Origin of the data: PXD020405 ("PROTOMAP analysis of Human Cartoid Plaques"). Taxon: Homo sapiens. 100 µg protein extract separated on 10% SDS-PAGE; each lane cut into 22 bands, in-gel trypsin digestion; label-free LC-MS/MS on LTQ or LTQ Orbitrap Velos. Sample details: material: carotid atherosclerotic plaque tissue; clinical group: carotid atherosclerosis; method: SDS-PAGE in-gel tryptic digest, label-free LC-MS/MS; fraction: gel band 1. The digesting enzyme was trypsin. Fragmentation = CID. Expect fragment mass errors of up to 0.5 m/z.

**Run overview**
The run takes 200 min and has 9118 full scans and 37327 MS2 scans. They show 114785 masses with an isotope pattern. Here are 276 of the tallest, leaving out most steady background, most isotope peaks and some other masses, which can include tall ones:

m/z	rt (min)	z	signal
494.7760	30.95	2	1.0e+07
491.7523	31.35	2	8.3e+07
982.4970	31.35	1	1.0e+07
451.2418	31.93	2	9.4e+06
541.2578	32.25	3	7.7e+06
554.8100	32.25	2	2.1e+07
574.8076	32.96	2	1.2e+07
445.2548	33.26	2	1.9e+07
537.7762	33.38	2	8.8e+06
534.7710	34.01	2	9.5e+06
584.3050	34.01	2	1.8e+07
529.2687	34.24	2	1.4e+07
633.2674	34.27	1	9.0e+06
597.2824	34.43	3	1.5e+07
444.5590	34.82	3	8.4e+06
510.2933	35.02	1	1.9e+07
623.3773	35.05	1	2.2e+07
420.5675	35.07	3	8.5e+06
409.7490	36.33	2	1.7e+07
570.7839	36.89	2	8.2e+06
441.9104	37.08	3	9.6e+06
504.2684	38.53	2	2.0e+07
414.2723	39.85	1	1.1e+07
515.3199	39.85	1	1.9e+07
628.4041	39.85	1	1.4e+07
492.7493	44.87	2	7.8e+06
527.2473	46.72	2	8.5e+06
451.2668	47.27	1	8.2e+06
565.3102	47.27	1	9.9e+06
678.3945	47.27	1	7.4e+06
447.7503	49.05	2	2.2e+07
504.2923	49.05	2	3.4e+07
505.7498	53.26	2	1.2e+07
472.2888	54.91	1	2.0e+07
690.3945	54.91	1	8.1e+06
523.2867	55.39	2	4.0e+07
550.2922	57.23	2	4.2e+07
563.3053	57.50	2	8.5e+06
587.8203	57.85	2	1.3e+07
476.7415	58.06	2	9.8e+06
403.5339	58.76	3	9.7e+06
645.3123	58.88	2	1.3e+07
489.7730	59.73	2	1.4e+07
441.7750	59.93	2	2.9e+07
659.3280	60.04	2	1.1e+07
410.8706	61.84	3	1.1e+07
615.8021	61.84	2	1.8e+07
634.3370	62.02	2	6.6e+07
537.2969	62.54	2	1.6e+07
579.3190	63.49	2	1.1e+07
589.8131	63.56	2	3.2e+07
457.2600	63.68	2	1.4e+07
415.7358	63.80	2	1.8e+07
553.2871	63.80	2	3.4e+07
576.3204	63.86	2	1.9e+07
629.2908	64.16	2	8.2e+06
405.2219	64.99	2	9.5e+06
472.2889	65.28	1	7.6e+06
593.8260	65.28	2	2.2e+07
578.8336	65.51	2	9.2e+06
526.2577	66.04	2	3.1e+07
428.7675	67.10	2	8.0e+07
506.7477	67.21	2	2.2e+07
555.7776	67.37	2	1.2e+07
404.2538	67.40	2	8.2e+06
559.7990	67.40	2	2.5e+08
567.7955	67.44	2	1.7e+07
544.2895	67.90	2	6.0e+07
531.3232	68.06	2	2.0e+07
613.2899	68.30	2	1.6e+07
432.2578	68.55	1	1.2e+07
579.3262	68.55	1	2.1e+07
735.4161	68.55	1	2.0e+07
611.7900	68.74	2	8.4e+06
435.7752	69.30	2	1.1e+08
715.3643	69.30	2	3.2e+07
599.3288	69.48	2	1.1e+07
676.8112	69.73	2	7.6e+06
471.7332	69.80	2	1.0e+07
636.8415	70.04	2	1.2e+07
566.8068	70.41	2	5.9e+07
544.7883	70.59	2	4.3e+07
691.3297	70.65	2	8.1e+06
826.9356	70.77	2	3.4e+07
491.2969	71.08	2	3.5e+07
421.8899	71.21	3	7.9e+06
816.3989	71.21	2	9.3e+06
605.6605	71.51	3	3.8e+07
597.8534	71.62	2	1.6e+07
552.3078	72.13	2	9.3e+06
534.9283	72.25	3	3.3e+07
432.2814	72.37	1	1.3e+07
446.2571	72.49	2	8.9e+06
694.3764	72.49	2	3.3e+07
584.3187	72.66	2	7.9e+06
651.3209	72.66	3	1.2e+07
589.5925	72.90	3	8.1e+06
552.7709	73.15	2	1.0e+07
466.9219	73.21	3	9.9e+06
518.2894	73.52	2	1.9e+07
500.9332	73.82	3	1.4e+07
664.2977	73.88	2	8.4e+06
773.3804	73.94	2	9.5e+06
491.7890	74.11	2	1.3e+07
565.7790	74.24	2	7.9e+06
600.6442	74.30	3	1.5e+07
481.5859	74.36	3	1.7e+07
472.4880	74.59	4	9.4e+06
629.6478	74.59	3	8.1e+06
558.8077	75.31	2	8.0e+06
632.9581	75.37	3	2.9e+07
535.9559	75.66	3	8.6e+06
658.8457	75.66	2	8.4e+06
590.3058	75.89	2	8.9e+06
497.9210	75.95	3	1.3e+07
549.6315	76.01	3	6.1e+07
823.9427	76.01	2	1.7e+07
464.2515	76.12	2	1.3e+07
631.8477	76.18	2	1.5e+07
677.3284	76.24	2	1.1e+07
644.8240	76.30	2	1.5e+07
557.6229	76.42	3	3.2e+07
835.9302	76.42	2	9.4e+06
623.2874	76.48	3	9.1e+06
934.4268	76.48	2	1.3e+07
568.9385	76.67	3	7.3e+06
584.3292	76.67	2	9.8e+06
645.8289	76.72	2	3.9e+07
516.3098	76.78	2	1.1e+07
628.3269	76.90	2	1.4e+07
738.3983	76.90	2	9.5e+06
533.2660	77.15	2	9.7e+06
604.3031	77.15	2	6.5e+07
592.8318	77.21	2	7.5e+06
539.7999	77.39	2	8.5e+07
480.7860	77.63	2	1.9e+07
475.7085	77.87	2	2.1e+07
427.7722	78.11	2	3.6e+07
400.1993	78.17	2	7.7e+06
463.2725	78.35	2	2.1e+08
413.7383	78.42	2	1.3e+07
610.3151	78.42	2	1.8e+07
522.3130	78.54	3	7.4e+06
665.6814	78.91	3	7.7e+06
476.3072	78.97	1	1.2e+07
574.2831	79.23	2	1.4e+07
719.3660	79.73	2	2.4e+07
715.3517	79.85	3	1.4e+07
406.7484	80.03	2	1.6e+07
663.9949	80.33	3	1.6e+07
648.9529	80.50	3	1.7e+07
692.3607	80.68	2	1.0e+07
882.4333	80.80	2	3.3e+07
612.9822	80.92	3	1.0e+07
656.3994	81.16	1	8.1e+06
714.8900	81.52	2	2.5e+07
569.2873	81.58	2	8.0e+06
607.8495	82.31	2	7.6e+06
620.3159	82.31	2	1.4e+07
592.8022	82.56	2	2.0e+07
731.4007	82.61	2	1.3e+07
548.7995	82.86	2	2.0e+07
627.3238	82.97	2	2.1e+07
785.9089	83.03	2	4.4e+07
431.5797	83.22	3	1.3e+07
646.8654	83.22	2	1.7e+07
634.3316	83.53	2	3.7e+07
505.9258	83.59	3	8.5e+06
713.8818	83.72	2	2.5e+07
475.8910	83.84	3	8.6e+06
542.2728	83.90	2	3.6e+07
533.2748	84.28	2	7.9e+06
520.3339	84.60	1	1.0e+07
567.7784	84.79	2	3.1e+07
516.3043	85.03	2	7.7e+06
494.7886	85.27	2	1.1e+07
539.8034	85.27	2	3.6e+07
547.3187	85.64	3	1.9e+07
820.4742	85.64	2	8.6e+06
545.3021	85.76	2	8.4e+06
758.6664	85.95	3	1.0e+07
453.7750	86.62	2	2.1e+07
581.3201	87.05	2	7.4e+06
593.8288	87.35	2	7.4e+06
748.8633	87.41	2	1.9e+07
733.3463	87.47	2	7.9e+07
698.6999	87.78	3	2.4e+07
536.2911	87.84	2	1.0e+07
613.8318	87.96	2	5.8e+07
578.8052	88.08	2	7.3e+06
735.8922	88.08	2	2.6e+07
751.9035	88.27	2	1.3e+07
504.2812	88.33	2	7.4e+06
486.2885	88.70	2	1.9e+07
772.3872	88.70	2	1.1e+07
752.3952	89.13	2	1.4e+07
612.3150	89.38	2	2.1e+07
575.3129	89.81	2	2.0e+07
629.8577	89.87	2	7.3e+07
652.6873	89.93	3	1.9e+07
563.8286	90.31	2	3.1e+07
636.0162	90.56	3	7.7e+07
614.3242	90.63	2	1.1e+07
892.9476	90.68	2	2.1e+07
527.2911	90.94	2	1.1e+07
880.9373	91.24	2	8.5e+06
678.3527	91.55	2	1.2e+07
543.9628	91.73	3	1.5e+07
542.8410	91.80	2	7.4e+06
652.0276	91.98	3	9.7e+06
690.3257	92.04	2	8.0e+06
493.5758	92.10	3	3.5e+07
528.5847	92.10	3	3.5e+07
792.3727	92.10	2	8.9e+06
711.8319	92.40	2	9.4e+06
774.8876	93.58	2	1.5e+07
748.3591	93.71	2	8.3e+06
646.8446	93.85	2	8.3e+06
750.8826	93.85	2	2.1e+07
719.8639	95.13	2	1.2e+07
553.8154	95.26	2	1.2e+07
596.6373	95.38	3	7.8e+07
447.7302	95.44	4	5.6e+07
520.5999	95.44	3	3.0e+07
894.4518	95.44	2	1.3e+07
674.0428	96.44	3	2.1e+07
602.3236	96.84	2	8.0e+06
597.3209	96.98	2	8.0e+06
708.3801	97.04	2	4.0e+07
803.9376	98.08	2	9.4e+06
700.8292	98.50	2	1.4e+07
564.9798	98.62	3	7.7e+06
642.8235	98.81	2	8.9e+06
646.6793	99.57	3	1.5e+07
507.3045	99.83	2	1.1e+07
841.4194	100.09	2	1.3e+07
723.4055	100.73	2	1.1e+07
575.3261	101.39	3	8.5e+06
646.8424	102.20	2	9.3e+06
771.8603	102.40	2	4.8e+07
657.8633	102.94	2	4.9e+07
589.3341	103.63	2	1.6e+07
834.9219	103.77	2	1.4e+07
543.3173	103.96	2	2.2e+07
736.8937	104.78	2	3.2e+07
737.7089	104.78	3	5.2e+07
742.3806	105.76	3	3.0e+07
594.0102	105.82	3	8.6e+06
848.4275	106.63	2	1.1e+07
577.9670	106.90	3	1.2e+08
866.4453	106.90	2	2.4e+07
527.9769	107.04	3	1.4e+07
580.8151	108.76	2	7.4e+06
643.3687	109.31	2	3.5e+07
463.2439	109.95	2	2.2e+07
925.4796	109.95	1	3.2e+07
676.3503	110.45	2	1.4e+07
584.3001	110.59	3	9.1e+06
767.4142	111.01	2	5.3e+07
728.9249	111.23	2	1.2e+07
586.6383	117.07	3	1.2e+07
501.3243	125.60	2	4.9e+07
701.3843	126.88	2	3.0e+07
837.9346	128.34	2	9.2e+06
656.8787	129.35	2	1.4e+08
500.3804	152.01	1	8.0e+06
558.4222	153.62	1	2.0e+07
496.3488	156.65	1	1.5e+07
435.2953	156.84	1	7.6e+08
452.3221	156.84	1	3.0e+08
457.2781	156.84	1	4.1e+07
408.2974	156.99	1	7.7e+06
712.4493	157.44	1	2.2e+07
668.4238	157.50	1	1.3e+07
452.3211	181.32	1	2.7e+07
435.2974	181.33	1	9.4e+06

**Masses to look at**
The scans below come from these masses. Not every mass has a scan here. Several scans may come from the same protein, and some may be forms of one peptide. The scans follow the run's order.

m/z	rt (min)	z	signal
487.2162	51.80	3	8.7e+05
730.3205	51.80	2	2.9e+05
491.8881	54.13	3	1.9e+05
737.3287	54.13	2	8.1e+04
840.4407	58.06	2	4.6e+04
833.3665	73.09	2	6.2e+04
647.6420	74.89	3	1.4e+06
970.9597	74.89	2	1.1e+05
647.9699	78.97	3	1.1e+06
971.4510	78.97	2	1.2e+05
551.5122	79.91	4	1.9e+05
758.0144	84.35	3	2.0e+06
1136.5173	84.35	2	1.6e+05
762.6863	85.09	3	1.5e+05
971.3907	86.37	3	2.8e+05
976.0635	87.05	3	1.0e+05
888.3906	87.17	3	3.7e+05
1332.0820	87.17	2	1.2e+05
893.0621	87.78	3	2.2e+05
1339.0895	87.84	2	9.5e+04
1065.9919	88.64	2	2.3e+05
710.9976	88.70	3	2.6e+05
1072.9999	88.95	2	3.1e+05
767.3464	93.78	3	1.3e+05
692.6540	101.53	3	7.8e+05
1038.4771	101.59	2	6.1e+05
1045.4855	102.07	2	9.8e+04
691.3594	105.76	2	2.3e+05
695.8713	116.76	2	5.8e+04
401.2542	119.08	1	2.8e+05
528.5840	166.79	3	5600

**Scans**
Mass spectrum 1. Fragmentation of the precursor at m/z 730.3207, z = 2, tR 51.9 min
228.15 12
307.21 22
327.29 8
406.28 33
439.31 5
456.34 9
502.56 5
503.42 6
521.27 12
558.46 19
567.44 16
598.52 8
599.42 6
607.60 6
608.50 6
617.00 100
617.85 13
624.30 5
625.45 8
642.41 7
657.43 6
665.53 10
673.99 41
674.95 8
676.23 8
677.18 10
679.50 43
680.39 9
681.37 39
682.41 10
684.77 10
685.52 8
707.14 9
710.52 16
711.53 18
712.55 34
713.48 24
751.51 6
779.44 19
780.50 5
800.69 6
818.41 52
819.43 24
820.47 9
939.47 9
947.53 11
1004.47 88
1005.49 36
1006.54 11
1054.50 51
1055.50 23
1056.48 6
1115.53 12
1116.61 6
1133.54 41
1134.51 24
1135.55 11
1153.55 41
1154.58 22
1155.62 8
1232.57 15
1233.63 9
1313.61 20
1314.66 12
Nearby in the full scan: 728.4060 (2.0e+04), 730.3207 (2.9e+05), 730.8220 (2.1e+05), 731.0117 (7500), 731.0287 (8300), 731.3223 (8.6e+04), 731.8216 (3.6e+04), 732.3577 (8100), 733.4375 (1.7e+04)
Assignment: LNVEGEHC[+57.0215]DVC[+57.0215]K - 99%
Protein: Laminin subunit beta-1 (LAMB1, P07942)
Interpreted peaks: 617.00 y10^2+, 1004.47 y8, 818.41 y6, 1054.50 b9, 1133.54 y9, 1153.55 b10, 673.99 y11^2+, 681.37 y5, 1005.49 y8 isotope, 406.28 y3, 1134.51 y9 isotope, 819.43 y6 isotope, 1055.50 b9 isotope, 307.21 y2, 1154.58 b10 isotope, 1313.61 b11, 779.44 b7, 558.46 y9-H2O^2+, 567.44 y9^2+, 1232.57 y10, 228.15 b2, 1314.66 b11 isotope, 1115.53 y9-H2O, 521.27 y4, 947.53 y7, 682.41 y5 isotope, 1233.63 y10 isotope, 939.47 b8, 456.34 b4, 327.29 b3, 625.45 b6-NH3, 642.41 b6, 657.43 b11^2+, 751.51 a7, 1116.61 y9-H2O isotope, 624.30 b6-H2O, 439.31 b4-NH3, 780.50 b7 isotope

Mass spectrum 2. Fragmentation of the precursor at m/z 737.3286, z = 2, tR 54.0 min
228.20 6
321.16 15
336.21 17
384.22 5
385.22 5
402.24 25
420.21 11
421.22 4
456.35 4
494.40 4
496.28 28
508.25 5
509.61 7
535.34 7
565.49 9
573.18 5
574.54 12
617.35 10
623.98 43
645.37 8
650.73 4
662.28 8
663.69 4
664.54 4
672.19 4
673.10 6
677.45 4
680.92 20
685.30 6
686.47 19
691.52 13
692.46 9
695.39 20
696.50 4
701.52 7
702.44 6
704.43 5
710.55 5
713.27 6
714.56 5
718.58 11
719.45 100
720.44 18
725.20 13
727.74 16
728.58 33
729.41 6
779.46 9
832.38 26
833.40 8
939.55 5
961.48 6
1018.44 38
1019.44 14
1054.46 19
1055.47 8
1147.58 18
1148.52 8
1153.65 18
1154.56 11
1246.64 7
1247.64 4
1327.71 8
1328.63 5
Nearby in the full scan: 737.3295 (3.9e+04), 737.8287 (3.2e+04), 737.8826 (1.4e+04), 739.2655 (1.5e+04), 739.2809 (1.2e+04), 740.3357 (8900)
Against scan 1, the neutral mass is about 14.02 Da heavier. Shared peaks include scan 1's b2, b4, b7, b8, b9 and b10. Moved by the same mass: that scan's b11 to 1327.71, y2 to 321.16, y3 to 420.21, y4 to 535.34, y5 to 695.39.
Assignment: LNVEGEHC[+57.0215]DVC[+71.0371]K - 90%
Protein: Laminin subunit beta-1 (LAMB1, P07942)
Interpreted peaks: 623.98 y10^2+, 1018.44 y8, 728.58 p-H2O^2+, 496.28 b5-NH3, 832.38 y6, 402.24 y3-H2O, 680.92 y11^2+, 695.39 y5, 1054.46 b9, 1153.65 b10, 1147.58 y9, 321.16 y2, 1019.44 y8 isotope, 574.54 y9^2+, 420.21 y3, 1154.56 b10 isotope, 565.49 y9-H2O^2+, 779.46 b7, 1327.71 b11, 1055.47 b9 isotope, 833.40 y6 isotope, 1148.52 y9 isotope, 1246.64 y10, 535.34 y4, 961.48 y7, 228.20 b2, 939.55 b8, 1328.63 b11 isotope, 677.45 y5-H2O, 456.35 b4, 696.50 y5 isotope, 1247.64 y10 isotope, 421.22 y3 isotope

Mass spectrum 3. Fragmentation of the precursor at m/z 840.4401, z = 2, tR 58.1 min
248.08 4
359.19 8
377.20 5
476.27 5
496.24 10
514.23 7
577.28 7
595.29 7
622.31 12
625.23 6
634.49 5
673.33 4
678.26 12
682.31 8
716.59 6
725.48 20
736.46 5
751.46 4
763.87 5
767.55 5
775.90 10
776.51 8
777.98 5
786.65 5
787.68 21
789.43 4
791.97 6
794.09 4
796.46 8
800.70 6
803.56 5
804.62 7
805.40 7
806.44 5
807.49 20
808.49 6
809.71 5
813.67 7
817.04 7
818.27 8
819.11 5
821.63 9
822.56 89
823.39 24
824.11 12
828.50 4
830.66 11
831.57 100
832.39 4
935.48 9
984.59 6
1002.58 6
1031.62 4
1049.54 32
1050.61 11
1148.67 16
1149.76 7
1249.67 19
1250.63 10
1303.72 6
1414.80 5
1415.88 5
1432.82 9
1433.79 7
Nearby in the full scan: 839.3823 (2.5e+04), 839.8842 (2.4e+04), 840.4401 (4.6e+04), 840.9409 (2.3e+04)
Assignment: ETSLTVNKETTVETK - 99%
Protein: Proteoglycan 4 (PRG4, Q92954)
Interpreted peaks: 831.57 p-H2O^2+, 1049.54 y9, 807.49 y7, 725.48 y13^2+, 1249.67 y11, 1148.67 y10, 678.26 y6, 1050.61 y9 isotope, 1250.63 y11 isotope, 775.90 y14^2+, 935.48 y8, 1432.82 b13 or y13-NH3, 359.19 y3-H2O, 577.28 y5, 1149.76 y10 isotope, 514.23 b5-H2O, 808.49 y7 isotope, 1002.58 b9, 984.59 b9-H2O, 1303.72 b12, 1414.80 b13-H2O, 377.20 y3, 1415.88 b13-H2O isotope, 476.27 y4, 248.08 y2, 789.43 y7-H2O, 1031.62 y9-H2O

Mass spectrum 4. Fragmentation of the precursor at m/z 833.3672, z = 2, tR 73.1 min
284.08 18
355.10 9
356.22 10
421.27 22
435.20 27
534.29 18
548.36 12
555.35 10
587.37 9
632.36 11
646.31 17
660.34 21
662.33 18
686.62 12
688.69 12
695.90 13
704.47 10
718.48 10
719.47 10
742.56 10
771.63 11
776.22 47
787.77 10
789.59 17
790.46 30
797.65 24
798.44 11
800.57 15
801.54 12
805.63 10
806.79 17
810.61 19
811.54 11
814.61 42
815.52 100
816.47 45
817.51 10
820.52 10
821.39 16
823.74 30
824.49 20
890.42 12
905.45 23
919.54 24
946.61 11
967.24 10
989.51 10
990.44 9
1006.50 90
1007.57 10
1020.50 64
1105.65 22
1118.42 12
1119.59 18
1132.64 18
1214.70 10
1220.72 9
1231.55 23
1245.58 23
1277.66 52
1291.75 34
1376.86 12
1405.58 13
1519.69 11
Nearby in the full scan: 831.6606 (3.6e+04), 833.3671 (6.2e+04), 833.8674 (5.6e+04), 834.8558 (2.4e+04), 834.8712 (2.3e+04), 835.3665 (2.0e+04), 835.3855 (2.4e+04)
Assignment: no confident match

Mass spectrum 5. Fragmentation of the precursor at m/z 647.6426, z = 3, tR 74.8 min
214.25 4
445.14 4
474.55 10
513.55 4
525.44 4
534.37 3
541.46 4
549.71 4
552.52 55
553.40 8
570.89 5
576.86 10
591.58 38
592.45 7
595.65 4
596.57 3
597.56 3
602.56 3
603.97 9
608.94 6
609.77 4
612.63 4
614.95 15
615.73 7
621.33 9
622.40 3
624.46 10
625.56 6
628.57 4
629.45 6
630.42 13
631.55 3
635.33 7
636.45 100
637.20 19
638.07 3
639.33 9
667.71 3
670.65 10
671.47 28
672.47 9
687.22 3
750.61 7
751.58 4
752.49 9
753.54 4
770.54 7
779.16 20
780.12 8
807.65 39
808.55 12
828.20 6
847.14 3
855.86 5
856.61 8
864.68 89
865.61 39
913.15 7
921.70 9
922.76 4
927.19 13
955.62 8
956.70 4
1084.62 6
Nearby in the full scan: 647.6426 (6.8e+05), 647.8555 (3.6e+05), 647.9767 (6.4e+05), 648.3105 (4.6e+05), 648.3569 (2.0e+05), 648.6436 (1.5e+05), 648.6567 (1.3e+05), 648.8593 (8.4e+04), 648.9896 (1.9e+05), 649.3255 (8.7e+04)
Assignment: VNNGGC[+57.0215]SNLC[+57.0215]LLSPGGGHK - 99%
Protein: Prolow-density lipoprotein receptor-related protein 1 (LRP1, Q07954)
Interpreted peaks: 864.68 y17^2+, 552.52 y6, 807.65 y16^2+, 671.47 b7-H2O, 779.16 y15^2+, 614.95 y18^3+, 576.86 y17^3+, 670.65 y13^2+, 752.49 y8, 621.33 y7-H2O, 639.33 y7, 672.47 b7-H2O isotope, 921.70 y18^2+, 553.40 y6 isotope, 750.61 y14^2+, 513.55 y10^2+, 214.25 b2, 753.54 y8 isotope, 534.37 y6-H2O

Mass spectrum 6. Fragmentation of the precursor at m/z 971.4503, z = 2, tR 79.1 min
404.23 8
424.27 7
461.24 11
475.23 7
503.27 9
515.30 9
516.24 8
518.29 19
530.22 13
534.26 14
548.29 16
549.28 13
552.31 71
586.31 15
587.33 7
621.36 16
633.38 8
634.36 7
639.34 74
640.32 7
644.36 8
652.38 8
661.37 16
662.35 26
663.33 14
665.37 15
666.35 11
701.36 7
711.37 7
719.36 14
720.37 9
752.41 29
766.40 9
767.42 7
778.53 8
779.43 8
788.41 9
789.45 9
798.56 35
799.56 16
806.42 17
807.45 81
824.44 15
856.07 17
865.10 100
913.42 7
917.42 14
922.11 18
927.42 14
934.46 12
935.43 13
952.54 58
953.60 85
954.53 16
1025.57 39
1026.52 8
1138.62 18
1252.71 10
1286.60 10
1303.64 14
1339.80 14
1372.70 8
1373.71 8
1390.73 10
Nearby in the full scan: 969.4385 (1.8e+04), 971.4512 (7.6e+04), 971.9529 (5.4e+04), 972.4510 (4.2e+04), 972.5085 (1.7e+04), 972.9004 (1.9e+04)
Relative to scan 5, the neutral mass is about 0.98 Da heavier. The peaks in common include that scan's y6, y7, y8, y16^2+, y17^2+ and y18^2+.
Assignment: VNN[+0.9840]GGC[+57.0215]SNLC[+57.0215]LLSPGGGHK - 90%; or VN[+0.9840]NGGC[+57.0215]SNLC[+57.0215]LLSPGGGHK - 10%
Protein: Prolow-density lipoprotein receptor-related protein 1 (LRP1, Q07954)
Interpreted peaks, assuming the first: 865.10 y17^2+, 807.45 y16^2+, 639.34 y7, 552.31 y6, 1025.57 y10, 798.56 y16-H2O^2+, 752.41 y8, 662.35 a7, 922.11 y18^2+, 1138.62 y11, 621.36 y7-H2O, 1303.64 b12, 1339.80 y13, 534.26 y6-H2O, 917.42 b9, 1390.73 b13, 1286.60 b12-NH3, 1252.71 y12, 1026.52 y10 isotope, 1372.70 b13-H2O, 640.32 y7 isotope, 424.27 y9-H2O^2+

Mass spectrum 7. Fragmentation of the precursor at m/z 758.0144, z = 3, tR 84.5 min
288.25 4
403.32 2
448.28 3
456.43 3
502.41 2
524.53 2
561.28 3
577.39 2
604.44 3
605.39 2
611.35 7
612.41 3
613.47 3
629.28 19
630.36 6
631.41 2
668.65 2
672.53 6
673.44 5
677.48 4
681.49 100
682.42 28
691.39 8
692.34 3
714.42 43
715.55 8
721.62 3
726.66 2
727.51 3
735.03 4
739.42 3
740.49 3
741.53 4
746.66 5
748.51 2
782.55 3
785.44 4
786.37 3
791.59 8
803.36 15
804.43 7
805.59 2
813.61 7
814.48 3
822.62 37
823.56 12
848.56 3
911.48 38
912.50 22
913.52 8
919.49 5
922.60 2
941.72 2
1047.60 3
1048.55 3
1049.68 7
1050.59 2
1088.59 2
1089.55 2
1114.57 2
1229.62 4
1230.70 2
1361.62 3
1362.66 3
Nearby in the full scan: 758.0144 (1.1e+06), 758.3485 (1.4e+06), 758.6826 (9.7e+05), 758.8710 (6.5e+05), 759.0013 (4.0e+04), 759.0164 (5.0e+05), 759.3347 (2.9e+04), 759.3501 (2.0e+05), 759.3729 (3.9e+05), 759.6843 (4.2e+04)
Assignment: SGFHTVPGQPGC[+57.0215]QDINEC[+57.0215]LR - 99%
Protein: Prolow-density lipoprotein receptor-related protein 1 (LRP1, Q07954)
Interpreted peaks: 681.49 y11^2+, 911.48 b9, 822.62 y14^2+, 912.50 b9 isotope, 629.28 b6, 691.39 y5, 791.59 b15^2+, 611.35 b6-H2O, 1049.68 b19^2+, 630.36 b6 isotope, 919.49 y7, 735.03 b14^2+, 288.25 y2, 677.48 b13^2+, 613.47 b12^2+, 848.56 b16^2+, 448.28 y3, 692.34 y5 isotope, 612.41 b6-H2O isotope, 1048.55 b11-NH3, 1361.62 y11, 1362.66 y11 isotope, 922.60 y16^2+, 577.39 y4

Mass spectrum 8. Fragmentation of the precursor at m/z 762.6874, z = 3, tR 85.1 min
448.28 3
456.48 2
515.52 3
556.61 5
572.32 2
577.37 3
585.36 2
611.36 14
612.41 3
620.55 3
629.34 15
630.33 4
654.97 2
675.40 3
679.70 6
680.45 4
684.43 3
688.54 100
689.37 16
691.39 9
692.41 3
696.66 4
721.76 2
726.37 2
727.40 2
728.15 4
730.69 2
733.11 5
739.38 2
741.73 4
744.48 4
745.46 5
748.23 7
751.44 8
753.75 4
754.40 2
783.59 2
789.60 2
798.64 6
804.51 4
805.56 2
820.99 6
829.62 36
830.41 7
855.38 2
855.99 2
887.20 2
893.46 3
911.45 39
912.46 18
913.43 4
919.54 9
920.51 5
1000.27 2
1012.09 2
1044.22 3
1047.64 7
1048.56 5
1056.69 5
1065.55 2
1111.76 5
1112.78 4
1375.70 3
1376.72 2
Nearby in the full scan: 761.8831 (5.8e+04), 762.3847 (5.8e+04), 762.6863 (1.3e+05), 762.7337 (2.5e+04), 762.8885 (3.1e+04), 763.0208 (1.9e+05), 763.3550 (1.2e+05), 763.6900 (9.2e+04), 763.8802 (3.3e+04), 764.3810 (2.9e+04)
Relative to scan 7, this peptide measures about 14.02 Da heavier. Shared peaks include that scan's b6, b9, y3, y4, y5 and y7. Moved by the same mass, divided by the ion's charge: that scan's b12^2+ to 620.55, b13^2+ to 684.43, b15^2+ to 798.64, b16^2+ to 855.38, b19^2+ to 1056.69.
Assignment: SGFHTVPGQPGC[+71.0371]QDINEC[+57.0215]LR - 85%
Protein: Prolow-density lipoprotein receptor-related protein 1 (LRP1, Q07954)
Interpreted peaks: 688.54 y11^2+, 911.45 b9, 829.62 y14^2+, 912.46 b9 isotope, 629.34 b6, 691.39 y5, 919.54 y7, 798.64 b15^2+, 920.51 y7 isotope, 1056.69 b19^2+, 630.33 b6 isotope, 804.51 y6, 1375.70 y11, 684.43 b13^2+, 577.37 y4, 448.28 y3, 620.55 b12^2+, 893.46 b9-H2O, 692.41 y5 isotope, 855.38 b16^2+, 1376.72 y11 isotope, 1065.55 b11, 726.37 b7, 805.56 y6 isotope

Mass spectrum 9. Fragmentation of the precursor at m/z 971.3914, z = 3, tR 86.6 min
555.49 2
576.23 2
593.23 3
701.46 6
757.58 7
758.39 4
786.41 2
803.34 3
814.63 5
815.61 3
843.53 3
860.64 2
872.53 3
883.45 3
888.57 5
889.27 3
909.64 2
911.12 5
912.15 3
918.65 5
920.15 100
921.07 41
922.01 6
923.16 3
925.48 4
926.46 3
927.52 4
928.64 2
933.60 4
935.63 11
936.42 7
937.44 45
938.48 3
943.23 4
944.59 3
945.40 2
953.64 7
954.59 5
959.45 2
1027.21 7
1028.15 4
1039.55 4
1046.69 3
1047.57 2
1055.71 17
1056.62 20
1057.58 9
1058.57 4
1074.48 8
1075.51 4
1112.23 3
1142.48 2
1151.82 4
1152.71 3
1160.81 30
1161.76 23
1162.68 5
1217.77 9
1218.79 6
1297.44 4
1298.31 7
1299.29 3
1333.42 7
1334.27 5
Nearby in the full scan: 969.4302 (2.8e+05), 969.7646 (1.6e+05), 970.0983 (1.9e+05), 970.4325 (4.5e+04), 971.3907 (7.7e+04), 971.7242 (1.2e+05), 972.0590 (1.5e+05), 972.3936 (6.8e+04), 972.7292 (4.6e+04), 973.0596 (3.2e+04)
Assignment: SC[+57.0215]AC[+57.0215]NPLGTIPGGNPC[+57.0215]DSETGHC[+57.0215]YC[+57.0215]K - 90%
Protein: Laminin subunit beta-1 (LAMB1, P07942)
Interpreted peaks: 920.15 y16^2+, 1160.81 y21^2+, 1056.62 b10-H2O, 1055.71 y19^2+, 1057.58 b10-H2O isotope, 1217.77 y22^2+, 1074.48 b10, 925.48 y7, 1075.51 b10 isotope, 926.46 y7 isotope, 593.23 b5, 803.34 b7

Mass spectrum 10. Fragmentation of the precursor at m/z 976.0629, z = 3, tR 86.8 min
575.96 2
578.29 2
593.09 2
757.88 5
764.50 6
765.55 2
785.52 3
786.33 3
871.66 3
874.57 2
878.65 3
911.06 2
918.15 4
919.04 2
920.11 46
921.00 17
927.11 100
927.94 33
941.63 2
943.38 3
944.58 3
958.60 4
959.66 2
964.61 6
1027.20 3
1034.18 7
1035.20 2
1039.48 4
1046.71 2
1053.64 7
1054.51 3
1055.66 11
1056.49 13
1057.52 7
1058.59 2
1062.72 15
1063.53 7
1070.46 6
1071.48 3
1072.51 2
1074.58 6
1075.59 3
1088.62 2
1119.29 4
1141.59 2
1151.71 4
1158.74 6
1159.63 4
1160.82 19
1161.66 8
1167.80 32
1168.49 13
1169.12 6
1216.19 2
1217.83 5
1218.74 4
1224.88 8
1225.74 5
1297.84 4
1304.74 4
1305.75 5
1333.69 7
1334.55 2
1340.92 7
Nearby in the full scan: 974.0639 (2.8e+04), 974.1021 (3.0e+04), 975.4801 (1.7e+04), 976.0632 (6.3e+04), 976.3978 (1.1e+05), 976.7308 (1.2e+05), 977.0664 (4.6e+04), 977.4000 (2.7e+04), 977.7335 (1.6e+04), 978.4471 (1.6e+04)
Assignment: SC[+57.0215]AC[+57.0215]NPLGTIPGGNPC[+57.0215]DSETGHC[+71.0371]YC[+57.0215]K - 35%
Protein: Laminin subunit beta-1 (LAMB1, P07942), if the peptide is right
Interpreted peaks: 927.11 y16^2+, 1167.80 y21^2+, 1062.72 y19^2+, 1056.49 b10-H2O, 1074.58 b10, 1304.74 y23^2+, 1075.59 b10 isotope, 786.33 b7-NH3, 943.38 b9-H2O, 593.09 b5

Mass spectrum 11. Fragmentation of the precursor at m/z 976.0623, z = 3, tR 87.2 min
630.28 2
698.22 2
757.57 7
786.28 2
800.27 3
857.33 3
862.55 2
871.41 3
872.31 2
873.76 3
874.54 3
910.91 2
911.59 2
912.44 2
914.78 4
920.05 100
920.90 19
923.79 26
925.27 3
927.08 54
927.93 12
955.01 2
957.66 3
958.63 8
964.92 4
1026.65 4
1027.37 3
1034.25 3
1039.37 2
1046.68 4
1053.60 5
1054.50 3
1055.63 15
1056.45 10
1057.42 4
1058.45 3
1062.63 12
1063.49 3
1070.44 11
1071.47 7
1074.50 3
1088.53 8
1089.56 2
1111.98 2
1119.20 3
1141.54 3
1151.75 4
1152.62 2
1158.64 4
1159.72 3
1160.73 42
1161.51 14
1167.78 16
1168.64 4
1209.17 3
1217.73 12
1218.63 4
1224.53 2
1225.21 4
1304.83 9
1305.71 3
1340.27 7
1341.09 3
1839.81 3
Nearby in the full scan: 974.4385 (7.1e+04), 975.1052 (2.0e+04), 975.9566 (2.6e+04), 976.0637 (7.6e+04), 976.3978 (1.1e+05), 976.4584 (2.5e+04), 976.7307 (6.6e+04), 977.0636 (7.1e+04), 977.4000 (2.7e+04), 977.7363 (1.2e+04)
Compared with scan 9, the neutral mass is about 14.01 Da heavier. Recurring here: that scan's y7, y16^2+, y19^2+, y21^2+ and y22^2+. Moved by the same mass: that scan's b10 to 1088.53.
Assignment: SC[+57.0215]AC[+71.0371]NPLGTIPGGNPC[+57.0215]DSETGHC[+57.0215]YC[+57.0215]K - 85%
Protein: Laminin subunit beta-1 (LAMB1, P07942)
Interpreted peaks: 920.05 y16^2+, 1160.73 y21^2+, 1055.63 y19^2+, 1217.73 y22^2+, 1070.44 b10-H2O, 1304.83 y23^2+, 1088.53 b10, 1340.27 y24^2+, 871.41 y15^2+, 800.27 b7-NH3, 925.27 y7, 874.54 b8, 1141.54 y9, 857.33 b8-NH3, 1089.56 b10 isotope, 1224.53 b12-H2O, 1111.98 y20^2+, 630.28 y4

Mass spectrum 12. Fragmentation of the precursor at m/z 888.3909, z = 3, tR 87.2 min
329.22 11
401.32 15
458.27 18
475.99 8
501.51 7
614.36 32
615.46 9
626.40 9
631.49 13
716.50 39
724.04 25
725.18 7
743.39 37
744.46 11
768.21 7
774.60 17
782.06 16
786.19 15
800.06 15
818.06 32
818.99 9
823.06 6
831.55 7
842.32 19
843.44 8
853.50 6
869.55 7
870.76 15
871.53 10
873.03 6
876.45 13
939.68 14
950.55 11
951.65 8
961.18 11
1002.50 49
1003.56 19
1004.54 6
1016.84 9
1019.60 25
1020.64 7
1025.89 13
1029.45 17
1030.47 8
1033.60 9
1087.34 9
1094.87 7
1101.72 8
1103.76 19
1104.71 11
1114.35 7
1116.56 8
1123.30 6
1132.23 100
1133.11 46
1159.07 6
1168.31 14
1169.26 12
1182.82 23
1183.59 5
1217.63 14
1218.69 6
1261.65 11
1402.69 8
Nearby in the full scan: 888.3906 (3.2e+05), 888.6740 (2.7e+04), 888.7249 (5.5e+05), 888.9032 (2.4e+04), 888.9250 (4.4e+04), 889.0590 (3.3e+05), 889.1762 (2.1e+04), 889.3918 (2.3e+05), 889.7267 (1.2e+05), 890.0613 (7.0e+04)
Assignment: GIETPQC[+57.0215]DQSTGQC[+57.0215]VC[+57.0215]VEGVEGPR - 99%
Protein: Laminin subunit beta-1 (LAMB1, P07942)
Interpreted peaks: 1132.23 y20^2+, 1002.50 y9, 743.39 y7, 614.36 y6, 818.06 y15^2+, 1019.60 y18^2+, 724.04 y13^2+, 1182.82 y21^2+, 842.32 y8, 1003.56 y9 isotope, 1103.76 b20^2+, 458.27 y4, 774.60 y14^2+, 1029.45 b9, 782.06 b14^2+, 401.32 b4, 1168.31 b21^2+, 1217.63 b11, 939.68 y17^2+, 1025.89 b18^2+, 631.49 y11^2+, 329.22 y3, 1261.65 y11, 961.18 b17^2+, 744.46 y7 isotope, 615.46 y6 isotope, 626.40 b6, 1030.47 b9 isotope, 1402.69 b13, 843.44 y8 isotope, 1116.56 b10, 831.55 b15^2+, 1159.07 b21-H2O^2+, 873.03 y16-H2O^2+, 1218.69 b11 isotope

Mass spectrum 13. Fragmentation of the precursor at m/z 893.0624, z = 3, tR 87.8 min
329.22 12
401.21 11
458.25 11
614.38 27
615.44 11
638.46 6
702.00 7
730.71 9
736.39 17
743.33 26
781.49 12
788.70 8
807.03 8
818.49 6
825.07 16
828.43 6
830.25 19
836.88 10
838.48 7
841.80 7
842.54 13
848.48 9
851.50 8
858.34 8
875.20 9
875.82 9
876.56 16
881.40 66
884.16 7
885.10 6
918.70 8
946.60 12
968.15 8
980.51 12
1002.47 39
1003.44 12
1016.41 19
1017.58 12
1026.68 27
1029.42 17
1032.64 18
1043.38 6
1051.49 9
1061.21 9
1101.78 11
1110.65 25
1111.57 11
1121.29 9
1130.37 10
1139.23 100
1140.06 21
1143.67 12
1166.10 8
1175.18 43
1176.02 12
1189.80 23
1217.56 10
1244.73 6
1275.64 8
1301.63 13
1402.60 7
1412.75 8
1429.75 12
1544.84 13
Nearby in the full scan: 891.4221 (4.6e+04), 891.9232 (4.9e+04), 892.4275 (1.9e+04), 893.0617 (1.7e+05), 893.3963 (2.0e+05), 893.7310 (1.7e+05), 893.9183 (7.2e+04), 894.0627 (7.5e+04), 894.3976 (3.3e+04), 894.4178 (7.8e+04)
Relative to scan 12, the neutral mass is about 14.01 Da heavier. The peaks in common include that scan's b11, b13, y3, y4, y6, y7, y8 and y9. Moved by the same mass, divided by the ion's charge: scan 12's b14^2+ to 788.70, b15^2+ to 838.48, b17^2+ to 968.15, b18^2+ to 1032.64, b20^2+ to 1110.65.
Assignment: GIETPQC[+57.0215]DQSTGQC[+71.0371]VC[+57.0215]VEGVEGPR - 90%
Protein: Laminin subunit beta-1 (LAMB1, P07942)
Interpreted peaks: 1139.23 y20^2+, 1175.18 b21^2+, 1002.47 y9, 614.38 y6, 1026.68 y18^2+, 743.33 y7, 1110.65 b20^2+, 1189.80 y21^2+, 1032.64 b18^2+, 1029.42 b9, 825.07 y15^2+, 1301.63 y23-H2O^2+, 842.54 y8, 946.60 y17^2+, 781.49 y14^2+, 1003.44 y9 isotope, 329.22 y3, 401.21 b4, 458.25 y4, 615.44 y6 isotope, 1217.56 b11, 1061.21 b19^2+, 730.71 y13^2+, 918.70 b16^2+, 968.15 b17^2+, 1166.10 b21-H2O^2+, 1275.64 y11, 788.70 b14^2+, 838.48 b15^2+, 1402.60 b13, 702.00 b13^2+, 638.46 y11^2+

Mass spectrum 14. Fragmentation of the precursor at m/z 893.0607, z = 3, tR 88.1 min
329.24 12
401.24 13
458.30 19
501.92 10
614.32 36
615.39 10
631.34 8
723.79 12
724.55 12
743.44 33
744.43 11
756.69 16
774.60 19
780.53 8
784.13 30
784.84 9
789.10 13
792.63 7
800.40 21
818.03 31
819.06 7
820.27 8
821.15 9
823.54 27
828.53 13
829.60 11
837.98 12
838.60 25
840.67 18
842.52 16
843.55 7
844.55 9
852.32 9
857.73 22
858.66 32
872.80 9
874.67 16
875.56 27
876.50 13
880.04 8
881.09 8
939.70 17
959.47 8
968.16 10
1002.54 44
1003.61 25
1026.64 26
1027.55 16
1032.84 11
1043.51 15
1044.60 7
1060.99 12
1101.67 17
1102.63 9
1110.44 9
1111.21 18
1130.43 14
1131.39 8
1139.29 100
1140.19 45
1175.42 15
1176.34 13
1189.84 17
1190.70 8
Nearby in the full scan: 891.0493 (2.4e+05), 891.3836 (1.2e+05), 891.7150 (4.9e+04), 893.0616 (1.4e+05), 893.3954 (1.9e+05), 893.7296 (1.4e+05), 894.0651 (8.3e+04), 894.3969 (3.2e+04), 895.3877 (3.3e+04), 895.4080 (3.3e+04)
Same precursor as scan 13 and at about the same time. A modification may sit on another residue here, which would move the fragments between the two sites. The peaks in common include that scan's y4, y6, y7, y8, y9, y18^2+, y20^2+ and y21^2+.
Assignment: GIETPQC[+71.0371]DQSTGQC[+57.0215]VC[+57.0215]VEGVEGPR - 70%
Protein: Laminin subunit beta-1 (LAMB1, P07942), if the peptide is right
Interpreted peaks: 1139.29 y20^2+, 1002.54 y9, 614.32 y6, 743.44 y7, 818.03 y15^2+, 1026.64 y18^2+, 838.60 b15^2+, 1003.61 y9 isotope, 800.40 b7, 774.60 y14^2+, 458.30 y4, 1189.84 y21^2+, 1101.67 y10 or b20-H2O^2+, 939.70 y17^2+, 842.52 y8, 1043.51 b9, 401.24 b4, 789.10 b14^2+, 723.79 y13^2+, 329.24 y3, 1060.99 b19^2+, 744.43 y7 isotope, 968.16 b17^2+, 501.92 y9^2+, 615.39 y6 isotope, 1110.44 b20^2+, 631.34 y11^2+, 1044.60 b9 isotope, 843.55 y8 isotope

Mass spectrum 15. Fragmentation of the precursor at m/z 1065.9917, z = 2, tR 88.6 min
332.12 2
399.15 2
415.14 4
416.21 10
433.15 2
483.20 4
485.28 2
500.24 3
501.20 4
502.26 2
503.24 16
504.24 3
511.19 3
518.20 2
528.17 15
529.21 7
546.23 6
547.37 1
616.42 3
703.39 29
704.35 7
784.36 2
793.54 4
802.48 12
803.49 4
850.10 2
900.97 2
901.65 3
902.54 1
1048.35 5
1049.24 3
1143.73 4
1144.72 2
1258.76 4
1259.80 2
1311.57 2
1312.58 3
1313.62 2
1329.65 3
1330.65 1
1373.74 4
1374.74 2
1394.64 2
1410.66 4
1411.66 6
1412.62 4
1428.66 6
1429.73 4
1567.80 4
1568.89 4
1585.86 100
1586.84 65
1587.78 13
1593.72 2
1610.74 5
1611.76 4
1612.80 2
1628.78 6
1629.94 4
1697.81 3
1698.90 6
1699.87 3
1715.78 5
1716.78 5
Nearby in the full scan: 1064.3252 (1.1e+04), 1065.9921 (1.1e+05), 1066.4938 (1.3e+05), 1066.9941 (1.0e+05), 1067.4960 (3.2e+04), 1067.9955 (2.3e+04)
Assignment: C[+57.0215]GNTIPDDDNQVVSLSPGSR - 99%
Protein: Laminin subunit beta-1 (LAMB1, P07942)
Interpreted peaks: 1585.86 y15, 1586.84 y15 isotope, 703.39 y7, 503.24 y5, 528.17 b5-H2O, 802.48 y8, 416.21 y4, 704.35 y7 isotope, 546.23 b5, 1698.90 y16, 1428.66 b13, 1411.66 b13-NH3, 1628.78 b15, 1715.78 b16, 1716.78 b16 isotope, 1610.74 b15-H2O, 1143.73 y11, 793.54 y15^2+, 1410.66 b13-H2O, 803.49 y8 isotope, 1429.73 b13 isotope, 1258.76 y12, 1629.94 b15 isotope, 1373.74 y13, 415.14 b4-H2O, 1412.62 b13-NH3 isotope, 1567.80 y15-H2O, 1699.87 y16 isotope, 616.42 y6, 1312.58 b12-NH3, 1329.65 b12, 504.24 y5 isotope, 901.65 y9, 1697.81 b16-H2O, 1374.74 y13 isotope, 433.15 b4, 850.10 y16^2+, 332.12 b3, 518.20 a5, 1311.57 b12-H2O, 485.28 y5-H2O, 1259.80 y12 isotope, 1313.62 b12-NH3 isotope, 1144.72 y11 isotope, 547.37 b5 isotope, 1330.65 b12 isotope, 902.54 y9 isotope

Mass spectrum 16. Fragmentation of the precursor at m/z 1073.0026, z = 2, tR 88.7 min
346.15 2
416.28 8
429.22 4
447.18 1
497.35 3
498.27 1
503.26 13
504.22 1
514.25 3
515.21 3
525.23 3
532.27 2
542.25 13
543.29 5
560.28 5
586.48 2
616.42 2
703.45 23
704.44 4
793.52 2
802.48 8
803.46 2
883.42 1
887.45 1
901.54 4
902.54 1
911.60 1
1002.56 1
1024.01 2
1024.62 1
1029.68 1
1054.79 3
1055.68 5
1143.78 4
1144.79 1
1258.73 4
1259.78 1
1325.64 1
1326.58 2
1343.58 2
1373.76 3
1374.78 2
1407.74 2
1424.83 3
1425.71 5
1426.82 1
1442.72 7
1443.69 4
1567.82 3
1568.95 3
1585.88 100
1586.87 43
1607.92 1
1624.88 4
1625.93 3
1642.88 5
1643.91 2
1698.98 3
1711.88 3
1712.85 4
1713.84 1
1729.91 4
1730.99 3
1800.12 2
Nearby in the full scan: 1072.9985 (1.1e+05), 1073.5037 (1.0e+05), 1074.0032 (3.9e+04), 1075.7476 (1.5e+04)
Relative to scan 15, this peptide measures about 14.02 Da heavier. The peaks in common include scan 15's y8, y9, y11, y12, y13, y15, y15^2+ and y16. Moved by the same mass: that scan's b5 to 560.28, b12 to 1343.58, b13 to 1442.72, b15 to 1642.88, b16 to 1729.91.
Assignment: C[+71.0371]GNTIPDDDNQVVSLSPGSR - 70%
Protein: Laminin subunit beta-1 (LAMB1, P07942), if the peptide is right
Interpreted peaks: 1585.88 y15, 1586.87 y15 isotope, 703.45 y7, 503.26 y5, 542.25 b5-H2O, 802.48 y8, 416.28 y4, 1442.72 b13, 1642.88 b15, 560.28 b5, 1425.71 b13-NH3, 1729.91 b16, 1624.88 b15-H2O, 704.44 y7 isotope, 1143.78 y11, 901.54 y9, 1258.73 y12, 429.22 b4-H2O, 1443.69 b13 isotope, 1712.85 b16-NH3, 1373.76 y13, 1424.83 b13-H2O, 1698.98 y16, 1730.99 b16 isotope, 1568.95 y15-NH3, 1567.82 y15-H2O, 1711.88 b16-H2O, 1643.91 b15 isotope, 1343.58 b12, 793.52 y15^2+, 1326.58 b12-NH3, 532.27 a5, 803.46 y8 isotope, 616.42 y6, 1374.78 y13 isotope, 887.45 b8, 1713.84 b16-NH3 isotope, 1325.64 b12-H2O, 1426.82 b13-NH3 isotope, 1144.79 y11 isotope, 1259.78 y12 isotope, 504.22 y5 isotope, 902.54 y9 isotope

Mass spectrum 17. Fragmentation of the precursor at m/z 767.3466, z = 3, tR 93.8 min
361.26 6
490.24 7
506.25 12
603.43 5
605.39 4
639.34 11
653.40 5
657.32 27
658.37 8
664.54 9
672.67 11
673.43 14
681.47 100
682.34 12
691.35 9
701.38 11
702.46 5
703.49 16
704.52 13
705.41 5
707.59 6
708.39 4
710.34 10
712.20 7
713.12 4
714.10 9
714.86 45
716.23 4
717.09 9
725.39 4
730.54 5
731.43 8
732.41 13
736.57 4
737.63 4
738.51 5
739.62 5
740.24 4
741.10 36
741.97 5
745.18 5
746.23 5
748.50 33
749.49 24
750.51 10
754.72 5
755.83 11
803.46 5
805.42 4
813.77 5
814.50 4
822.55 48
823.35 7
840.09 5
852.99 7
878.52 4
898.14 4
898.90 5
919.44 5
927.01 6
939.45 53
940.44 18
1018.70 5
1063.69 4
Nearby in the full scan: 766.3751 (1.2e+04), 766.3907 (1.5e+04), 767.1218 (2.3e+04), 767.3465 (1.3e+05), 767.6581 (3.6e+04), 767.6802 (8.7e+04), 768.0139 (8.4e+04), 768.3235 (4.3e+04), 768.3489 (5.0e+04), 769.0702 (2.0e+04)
Assignment: [+27.9949]-SGFHTVPGQPGC[+57.0215]QDINEC[+57.0215]LR - 25%
Protein: Prolow-density lipoprotein receptor-related protein 1 (LRP1, Q07954), if the peptide is right
Interpreted peaks: 681.47 y11^2+, 939.45 b9, 822.55 y14^2+, 748.50 b14^2+, 657.32 b6, 940.44 b9 isotope, 639.34 b6-H2O, 710.34 y18^3+, 691.35 y5, 658.37 b6 isotope, 927.01 b17^2+, 919.44 y7, 1063.69 b19^2+, 805.42 b15^2+

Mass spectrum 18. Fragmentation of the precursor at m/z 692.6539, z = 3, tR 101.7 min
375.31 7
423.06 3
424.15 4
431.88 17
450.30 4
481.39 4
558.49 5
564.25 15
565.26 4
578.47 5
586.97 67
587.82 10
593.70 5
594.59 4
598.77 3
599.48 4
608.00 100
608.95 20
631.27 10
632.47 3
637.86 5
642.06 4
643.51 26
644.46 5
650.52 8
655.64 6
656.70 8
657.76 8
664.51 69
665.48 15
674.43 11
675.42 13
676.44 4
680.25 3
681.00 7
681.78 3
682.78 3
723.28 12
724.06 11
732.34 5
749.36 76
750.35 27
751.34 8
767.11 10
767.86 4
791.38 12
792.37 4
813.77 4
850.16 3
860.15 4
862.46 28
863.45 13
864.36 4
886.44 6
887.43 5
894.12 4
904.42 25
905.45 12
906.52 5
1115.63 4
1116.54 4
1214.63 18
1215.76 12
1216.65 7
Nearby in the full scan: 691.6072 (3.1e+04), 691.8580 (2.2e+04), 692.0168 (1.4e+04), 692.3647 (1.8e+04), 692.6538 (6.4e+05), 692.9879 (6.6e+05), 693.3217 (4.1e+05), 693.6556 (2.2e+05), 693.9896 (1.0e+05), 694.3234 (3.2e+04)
Assignment: ATGQC[+57.0215]LC[+57.0215]LPNVIGQNC[+57.0215]DR - 99%
Protein: Laminin subunit beta-1 (LAMB1, P07942)
Interpreted peaks: 608.00 b11^2+, 749.36 y6, 664.51 b12^2+, 586.97 y10^2+, 862.46 y7, 750.35 y6 isotope, 643.51 y11^2+, 904.42 b8, 1214.63 b11, 431.88 y7^2+, 564.25 y4, 863.45 y7 isotope, 723.28 y12^2+, 791.38 b7, 1215.76 b11 isotope, 905.45 b8 isotope, 631.27 b6, 375.31 y6^2+, 886.44 b8-H2O, 558.49 b10^2+, 732.34 y6-NH3, 450.30 y3, 1115.63 b10, 565.26 y4 isotope, 481.39 y8^2+, 792.37 b7 isotope, 894.12 b16^2+, 860.15 y14^2+

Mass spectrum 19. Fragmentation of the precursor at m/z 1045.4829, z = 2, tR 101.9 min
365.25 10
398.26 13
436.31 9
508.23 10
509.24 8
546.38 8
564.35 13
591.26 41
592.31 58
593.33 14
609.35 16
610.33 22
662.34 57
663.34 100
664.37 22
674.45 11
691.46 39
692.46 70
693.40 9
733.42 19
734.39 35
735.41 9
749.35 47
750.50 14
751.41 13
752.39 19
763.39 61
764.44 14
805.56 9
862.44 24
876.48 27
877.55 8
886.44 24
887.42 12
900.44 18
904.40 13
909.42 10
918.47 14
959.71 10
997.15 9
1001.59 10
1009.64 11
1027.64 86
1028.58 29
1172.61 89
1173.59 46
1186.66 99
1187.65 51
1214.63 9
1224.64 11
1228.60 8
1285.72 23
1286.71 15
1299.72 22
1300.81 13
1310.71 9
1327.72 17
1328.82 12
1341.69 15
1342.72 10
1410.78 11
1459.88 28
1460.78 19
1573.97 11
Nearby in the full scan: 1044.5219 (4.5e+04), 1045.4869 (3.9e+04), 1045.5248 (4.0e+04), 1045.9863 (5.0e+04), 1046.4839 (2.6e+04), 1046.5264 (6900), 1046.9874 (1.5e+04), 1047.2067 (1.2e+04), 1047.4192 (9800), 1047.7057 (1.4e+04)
Assignment: unidentified

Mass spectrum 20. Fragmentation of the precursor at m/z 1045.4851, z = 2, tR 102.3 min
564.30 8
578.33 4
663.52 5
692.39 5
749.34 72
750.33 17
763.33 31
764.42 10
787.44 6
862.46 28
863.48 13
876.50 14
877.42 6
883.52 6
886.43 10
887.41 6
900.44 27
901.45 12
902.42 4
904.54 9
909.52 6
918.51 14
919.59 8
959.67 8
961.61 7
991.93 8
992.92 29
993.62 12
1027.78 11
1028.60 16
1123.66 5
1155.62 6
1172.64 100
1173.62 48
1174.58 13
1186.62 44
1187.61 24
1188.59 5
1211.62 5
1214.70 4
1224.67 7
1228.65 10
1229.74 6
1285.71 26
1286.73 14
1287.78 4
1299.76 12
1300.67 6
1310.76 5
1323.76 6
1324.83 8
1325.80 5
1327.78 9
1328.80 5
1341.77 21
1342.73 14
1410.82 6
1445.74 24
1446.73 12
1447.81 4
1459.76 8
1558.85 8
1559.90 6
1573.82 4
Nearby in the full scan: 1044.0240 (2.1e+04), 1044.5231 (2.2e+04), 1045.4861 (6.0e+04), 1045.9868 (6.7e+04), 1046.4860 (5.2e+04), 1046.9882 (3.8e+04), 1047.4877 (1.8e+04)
Relative to scan 18, the neutral mass is about 14.02 Da heavier. Recurring here: that scan's y4, y6 and y7. Shifted by that mass: scan 18's b8 to 918.51, b11 to 1228.65.
Assignment: ATGQC[+71.0371]LC[+57.0215]LPNVIGQNC[+57.0215]DR - 70%
Protein: Laminin subunit beta-1 (LAMB1, P07942), if the peptide is right
Interpreted peaks: 1172.64 y10, 749.34 y6, 1173.62 y10 isotope, 862.46 y7, 900.44 b8-H2O, 1285.71 y11, 1445.74 y12, 1341.77 b12, 750.33 y6 isotope, 918.51 b8, 1286.73 y11 isotope, 1342.73 b12 isotope, 863.48 y7 isotope, 1446.73 y12 isotope, 1228.65 b11, 959.67 y16^2+, 919.59 b8 isotope, 564.30 y4, 1558.85 y13, 1324.83 b12-NH3, 961.61 y8, 1229.74 b11 isotope, 787.44 b7-H2O, 1559.90 y13 isotope, 1323.76 b12-H2O, 1155.62 y10-NH3, 1211.62 b11-NH3, 692.39 y5, 1325.80 b12-NH3 isotope

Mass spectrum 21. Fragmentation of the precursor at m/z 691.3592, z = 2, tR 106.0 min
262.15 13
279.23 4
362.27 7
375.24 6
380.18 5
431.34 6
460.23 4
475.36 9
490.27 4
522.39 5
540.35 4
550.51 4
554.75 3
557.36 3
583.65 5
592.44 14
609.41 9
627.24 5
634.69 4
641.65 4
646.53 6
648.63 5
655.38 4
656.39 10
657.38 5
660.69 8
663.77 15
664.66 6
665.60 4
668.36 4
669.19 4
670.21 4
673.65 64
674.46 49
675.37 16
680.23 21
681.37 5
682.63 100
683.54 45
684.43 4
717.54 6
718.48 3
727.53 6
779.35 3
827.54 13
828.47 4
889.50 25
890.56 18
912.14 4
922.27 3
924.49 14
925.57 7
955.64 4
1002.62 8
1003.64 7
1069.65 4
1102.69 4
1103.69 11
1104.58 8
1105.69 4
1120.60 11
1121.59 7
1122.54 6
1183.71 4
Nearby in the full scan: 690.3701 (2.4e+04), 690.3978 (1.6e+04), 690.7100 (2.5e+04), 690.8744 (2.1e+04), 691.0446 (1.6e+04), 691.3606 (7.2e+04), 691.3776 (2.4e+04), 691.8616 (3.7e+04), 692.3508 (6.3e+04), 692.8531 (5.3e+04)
Assignment: [+27.9949]-LHTLGDNLLDSR - 80%
Protein: Laminin subunit beta-1 (LAMB1, P07942), if the peptide is right
Interpreted peaks: 682.63 p-H2O^2+, 889.50 y8, 890.56 y8 isotope, 262.15 y2, 1103.69 y10, 1120.60 b10, 475.36 b4-H2O, 1002.62 y9, 1104.58 y10 isotope, 1121.59 b10 isotope, 362.27 b3-H2O, 717.54 y6, 522.39 a5, 380.18 b3, 279.23 b2, 1102.69 b10-H2O, 490.27 y4, 718.48 y6 isotope, 779.35 b7

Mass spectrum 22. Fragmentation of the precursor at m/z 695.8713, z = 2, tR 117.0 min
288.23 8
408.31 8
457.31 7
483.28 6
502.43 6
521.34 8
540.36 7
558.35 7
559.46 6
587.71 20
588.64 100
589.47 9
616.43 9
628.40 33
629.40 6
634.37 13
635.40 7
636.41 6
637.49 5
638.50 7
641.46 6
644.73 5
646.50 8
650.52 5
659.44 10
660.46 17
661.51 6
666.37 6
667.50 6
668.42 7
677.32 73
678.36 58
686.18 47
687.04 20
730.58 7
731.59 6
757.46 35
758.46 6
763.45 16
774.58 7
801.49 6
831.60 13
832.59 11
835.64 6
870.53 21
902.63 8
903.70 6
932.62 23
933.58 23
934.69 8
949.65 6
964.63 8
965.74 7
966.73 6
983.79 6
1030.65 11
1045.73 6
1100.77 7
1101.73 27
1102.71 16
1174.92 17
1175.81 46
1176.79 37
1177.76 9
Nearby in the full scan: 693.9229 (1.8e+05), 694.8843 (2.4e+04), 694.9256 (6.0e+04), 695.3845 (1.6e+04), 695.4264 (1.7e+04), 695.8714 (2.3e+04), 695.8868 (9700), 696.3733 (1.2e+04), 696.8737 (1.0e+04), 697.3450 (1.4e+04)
Assignment: none found

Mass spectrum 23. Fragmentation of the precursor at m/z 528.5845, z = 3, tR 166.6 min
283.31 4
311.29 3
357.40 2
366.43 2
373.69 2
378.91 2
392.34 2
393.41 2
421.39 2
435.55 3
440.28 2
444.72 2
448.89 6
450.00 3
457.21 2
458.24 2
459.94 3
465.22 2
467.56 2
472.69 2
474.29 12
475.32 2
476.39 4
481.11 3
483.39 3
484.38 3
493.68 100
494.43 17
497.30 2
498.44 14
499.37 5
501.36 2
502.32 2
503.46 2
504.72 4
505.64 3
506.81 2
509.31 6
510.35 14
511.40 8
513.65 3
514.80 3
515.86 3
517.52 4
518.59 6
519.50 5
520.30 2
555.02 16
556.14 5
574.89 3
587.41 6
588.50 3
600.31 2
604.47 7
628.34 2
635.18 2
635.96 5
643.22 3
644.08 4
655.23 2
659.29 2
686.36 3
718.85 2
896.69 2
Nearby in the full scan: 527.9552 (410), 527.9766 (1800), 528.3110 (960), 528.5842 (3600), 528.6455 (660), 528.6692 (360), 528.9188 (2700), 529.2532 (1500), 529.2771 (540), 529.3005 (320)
Assignment: unknown

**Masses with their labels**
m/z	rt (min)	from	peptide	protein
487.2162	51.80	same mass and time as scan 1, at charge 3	LNVEGEHC[+57.0215]DVC[+57.0215]K	LAMB1
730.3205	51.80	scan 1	LNVEGEHC[+57.0215]DVC[+57.0215]K	LAMB1
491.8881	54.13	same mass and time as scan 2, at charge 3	LNVEGEHC[+57.0215]DVC[+71.0371]K	LAMB1
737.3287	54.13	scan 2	LNVEGEHC[+57.0215]DVC[+71.0371]K	LAMB1
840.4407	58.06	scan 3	ETSLTVNKETTVETK	PRG4
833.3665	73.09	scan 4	not assigned	-
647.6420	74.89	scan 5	VNNGGC[+57.0215]SNLC[+57.0215]LLSPGGGHK	LRP1
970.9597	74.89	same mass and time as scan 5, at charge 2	VNNGGC[+57.0215]SNLC[+57.0215]LLSPGGGHK	LRP1
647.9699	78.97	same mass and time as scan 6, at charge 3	VNN[+0.9840]GGC[+57.0215]SNLC[+57.0215]LLSPGGGHK (site uncertain)	LRP1
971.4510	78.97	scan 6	VNN[+0.9840]GGC[+57.0215]SNLC[+57.0215]LLSPGGGHK (site uncertain)	LRP1
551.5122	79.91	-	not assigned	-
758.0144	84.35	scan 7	SGFHTVPGQPGC[+57.0215]QDINEC[+57.0215]LR	LRP1
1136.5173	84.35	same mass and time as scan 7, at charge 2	SGFHTVPGQPGC[+57.0215]QDINEC[+57.0215]LR	LRP1
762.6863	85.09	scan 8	SGFHTVPGQPGC[+71.0371]QDINEC[+57.0215]LR	LRP1
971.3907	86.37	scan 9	SC[+57.0215]AC[+57.0215]NPLGTIPGGNPC[+57.0215]DSETGHC[+57.0215]YC[+57.0215]K	LAMB1
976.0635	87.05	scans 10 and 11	SC[+57.0215]AC[+71.0371]NPLGTIPGGNPC[+57.0215]DSETGHC[+57.0215]YC[+57.0215]K	LAMB1
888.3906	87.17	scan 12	GIETPQC[+57.0215]DQSTGQC[+57.0215]VC[+57.0215]VEGVEGPR	LAMB1
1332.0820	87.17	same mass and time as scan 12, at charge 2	GIETPQC[+57.0215]DQSTGQC[+57.0215]VC[+57.0215]VEGVEGPR	LAMB1
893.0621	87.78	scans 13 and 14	GIETPQC[+57.0215]DQSTGQC[+71.0371]VC[+57.0215]VEGVEGPR	LAMB1
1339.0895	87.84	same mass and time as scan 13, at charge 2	GIETPQC[+57.0215]DQSTGQC[+71.0371]VC[+57.0215]VEGVEGPR	LAMB1
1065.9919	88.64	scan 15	C[+57.0215]GNTIPDDDNQVVSLSPGSR	LAMB1
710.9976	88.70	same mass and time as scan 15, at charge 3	C[+57.0215]GNTIPDDDNQVVSLSPGSR	LAMB1
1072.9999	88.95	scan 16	C[+71.0371]GNTIPDDDNQVVSLSPGSR (uncertain)	LAMB1, if the peptide is right
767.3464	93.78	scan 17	[+27.9949]-SGFHTVPGQPGC[+57.0215]QDINEC[+57.0215]LR (only a guess)	LRP1, if the peptide is right
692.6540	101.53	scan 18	ATGQC[+57.0215]LC[+57.0215]LPNVIGQNC[+57.0215]DR	LAMB1
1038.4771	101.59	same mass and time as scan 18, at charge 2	ATGQC[+57.0215]LC[+57.0215]LPNVIGQNC[+57.0215]DR	LAMB1
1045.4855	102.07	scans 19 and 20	ATGQC[+71.0371]LC[+57.0215]LPNVIGQNC[+57.0215]DR (uncertain)	LAMB1, if the peptide is right
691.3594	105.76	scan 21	[+27.9949]-LHTLGDNLLDSR (uncertain)	LAMB1, if the peptide is right
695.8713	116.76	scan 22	not assigned	-
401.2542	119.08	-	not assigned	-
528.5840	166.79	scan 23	not assigned	-

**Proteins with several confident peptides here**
- Scans 1, 2, 9, 11, 12, 13, 15 and 18: 5 peptides of Laminin subunit beta-1 (LAMB1, P07942). These scans cover residues 430-441, 457-482, 643-662, 1050-1067 and 1138-1161 of its 1786 residues. Scans 10, 14, 16, 20 and 21 may belong here too.
- Scans 5, 6, 7 and 8: 2 peptides of Prolow-density lipoprotein receptor-related protein 1 (LRP1, Q07954). These scans cover residues 3296-3314 and 3811-3830 of its 4544 residues. Scan 17 may belong here too.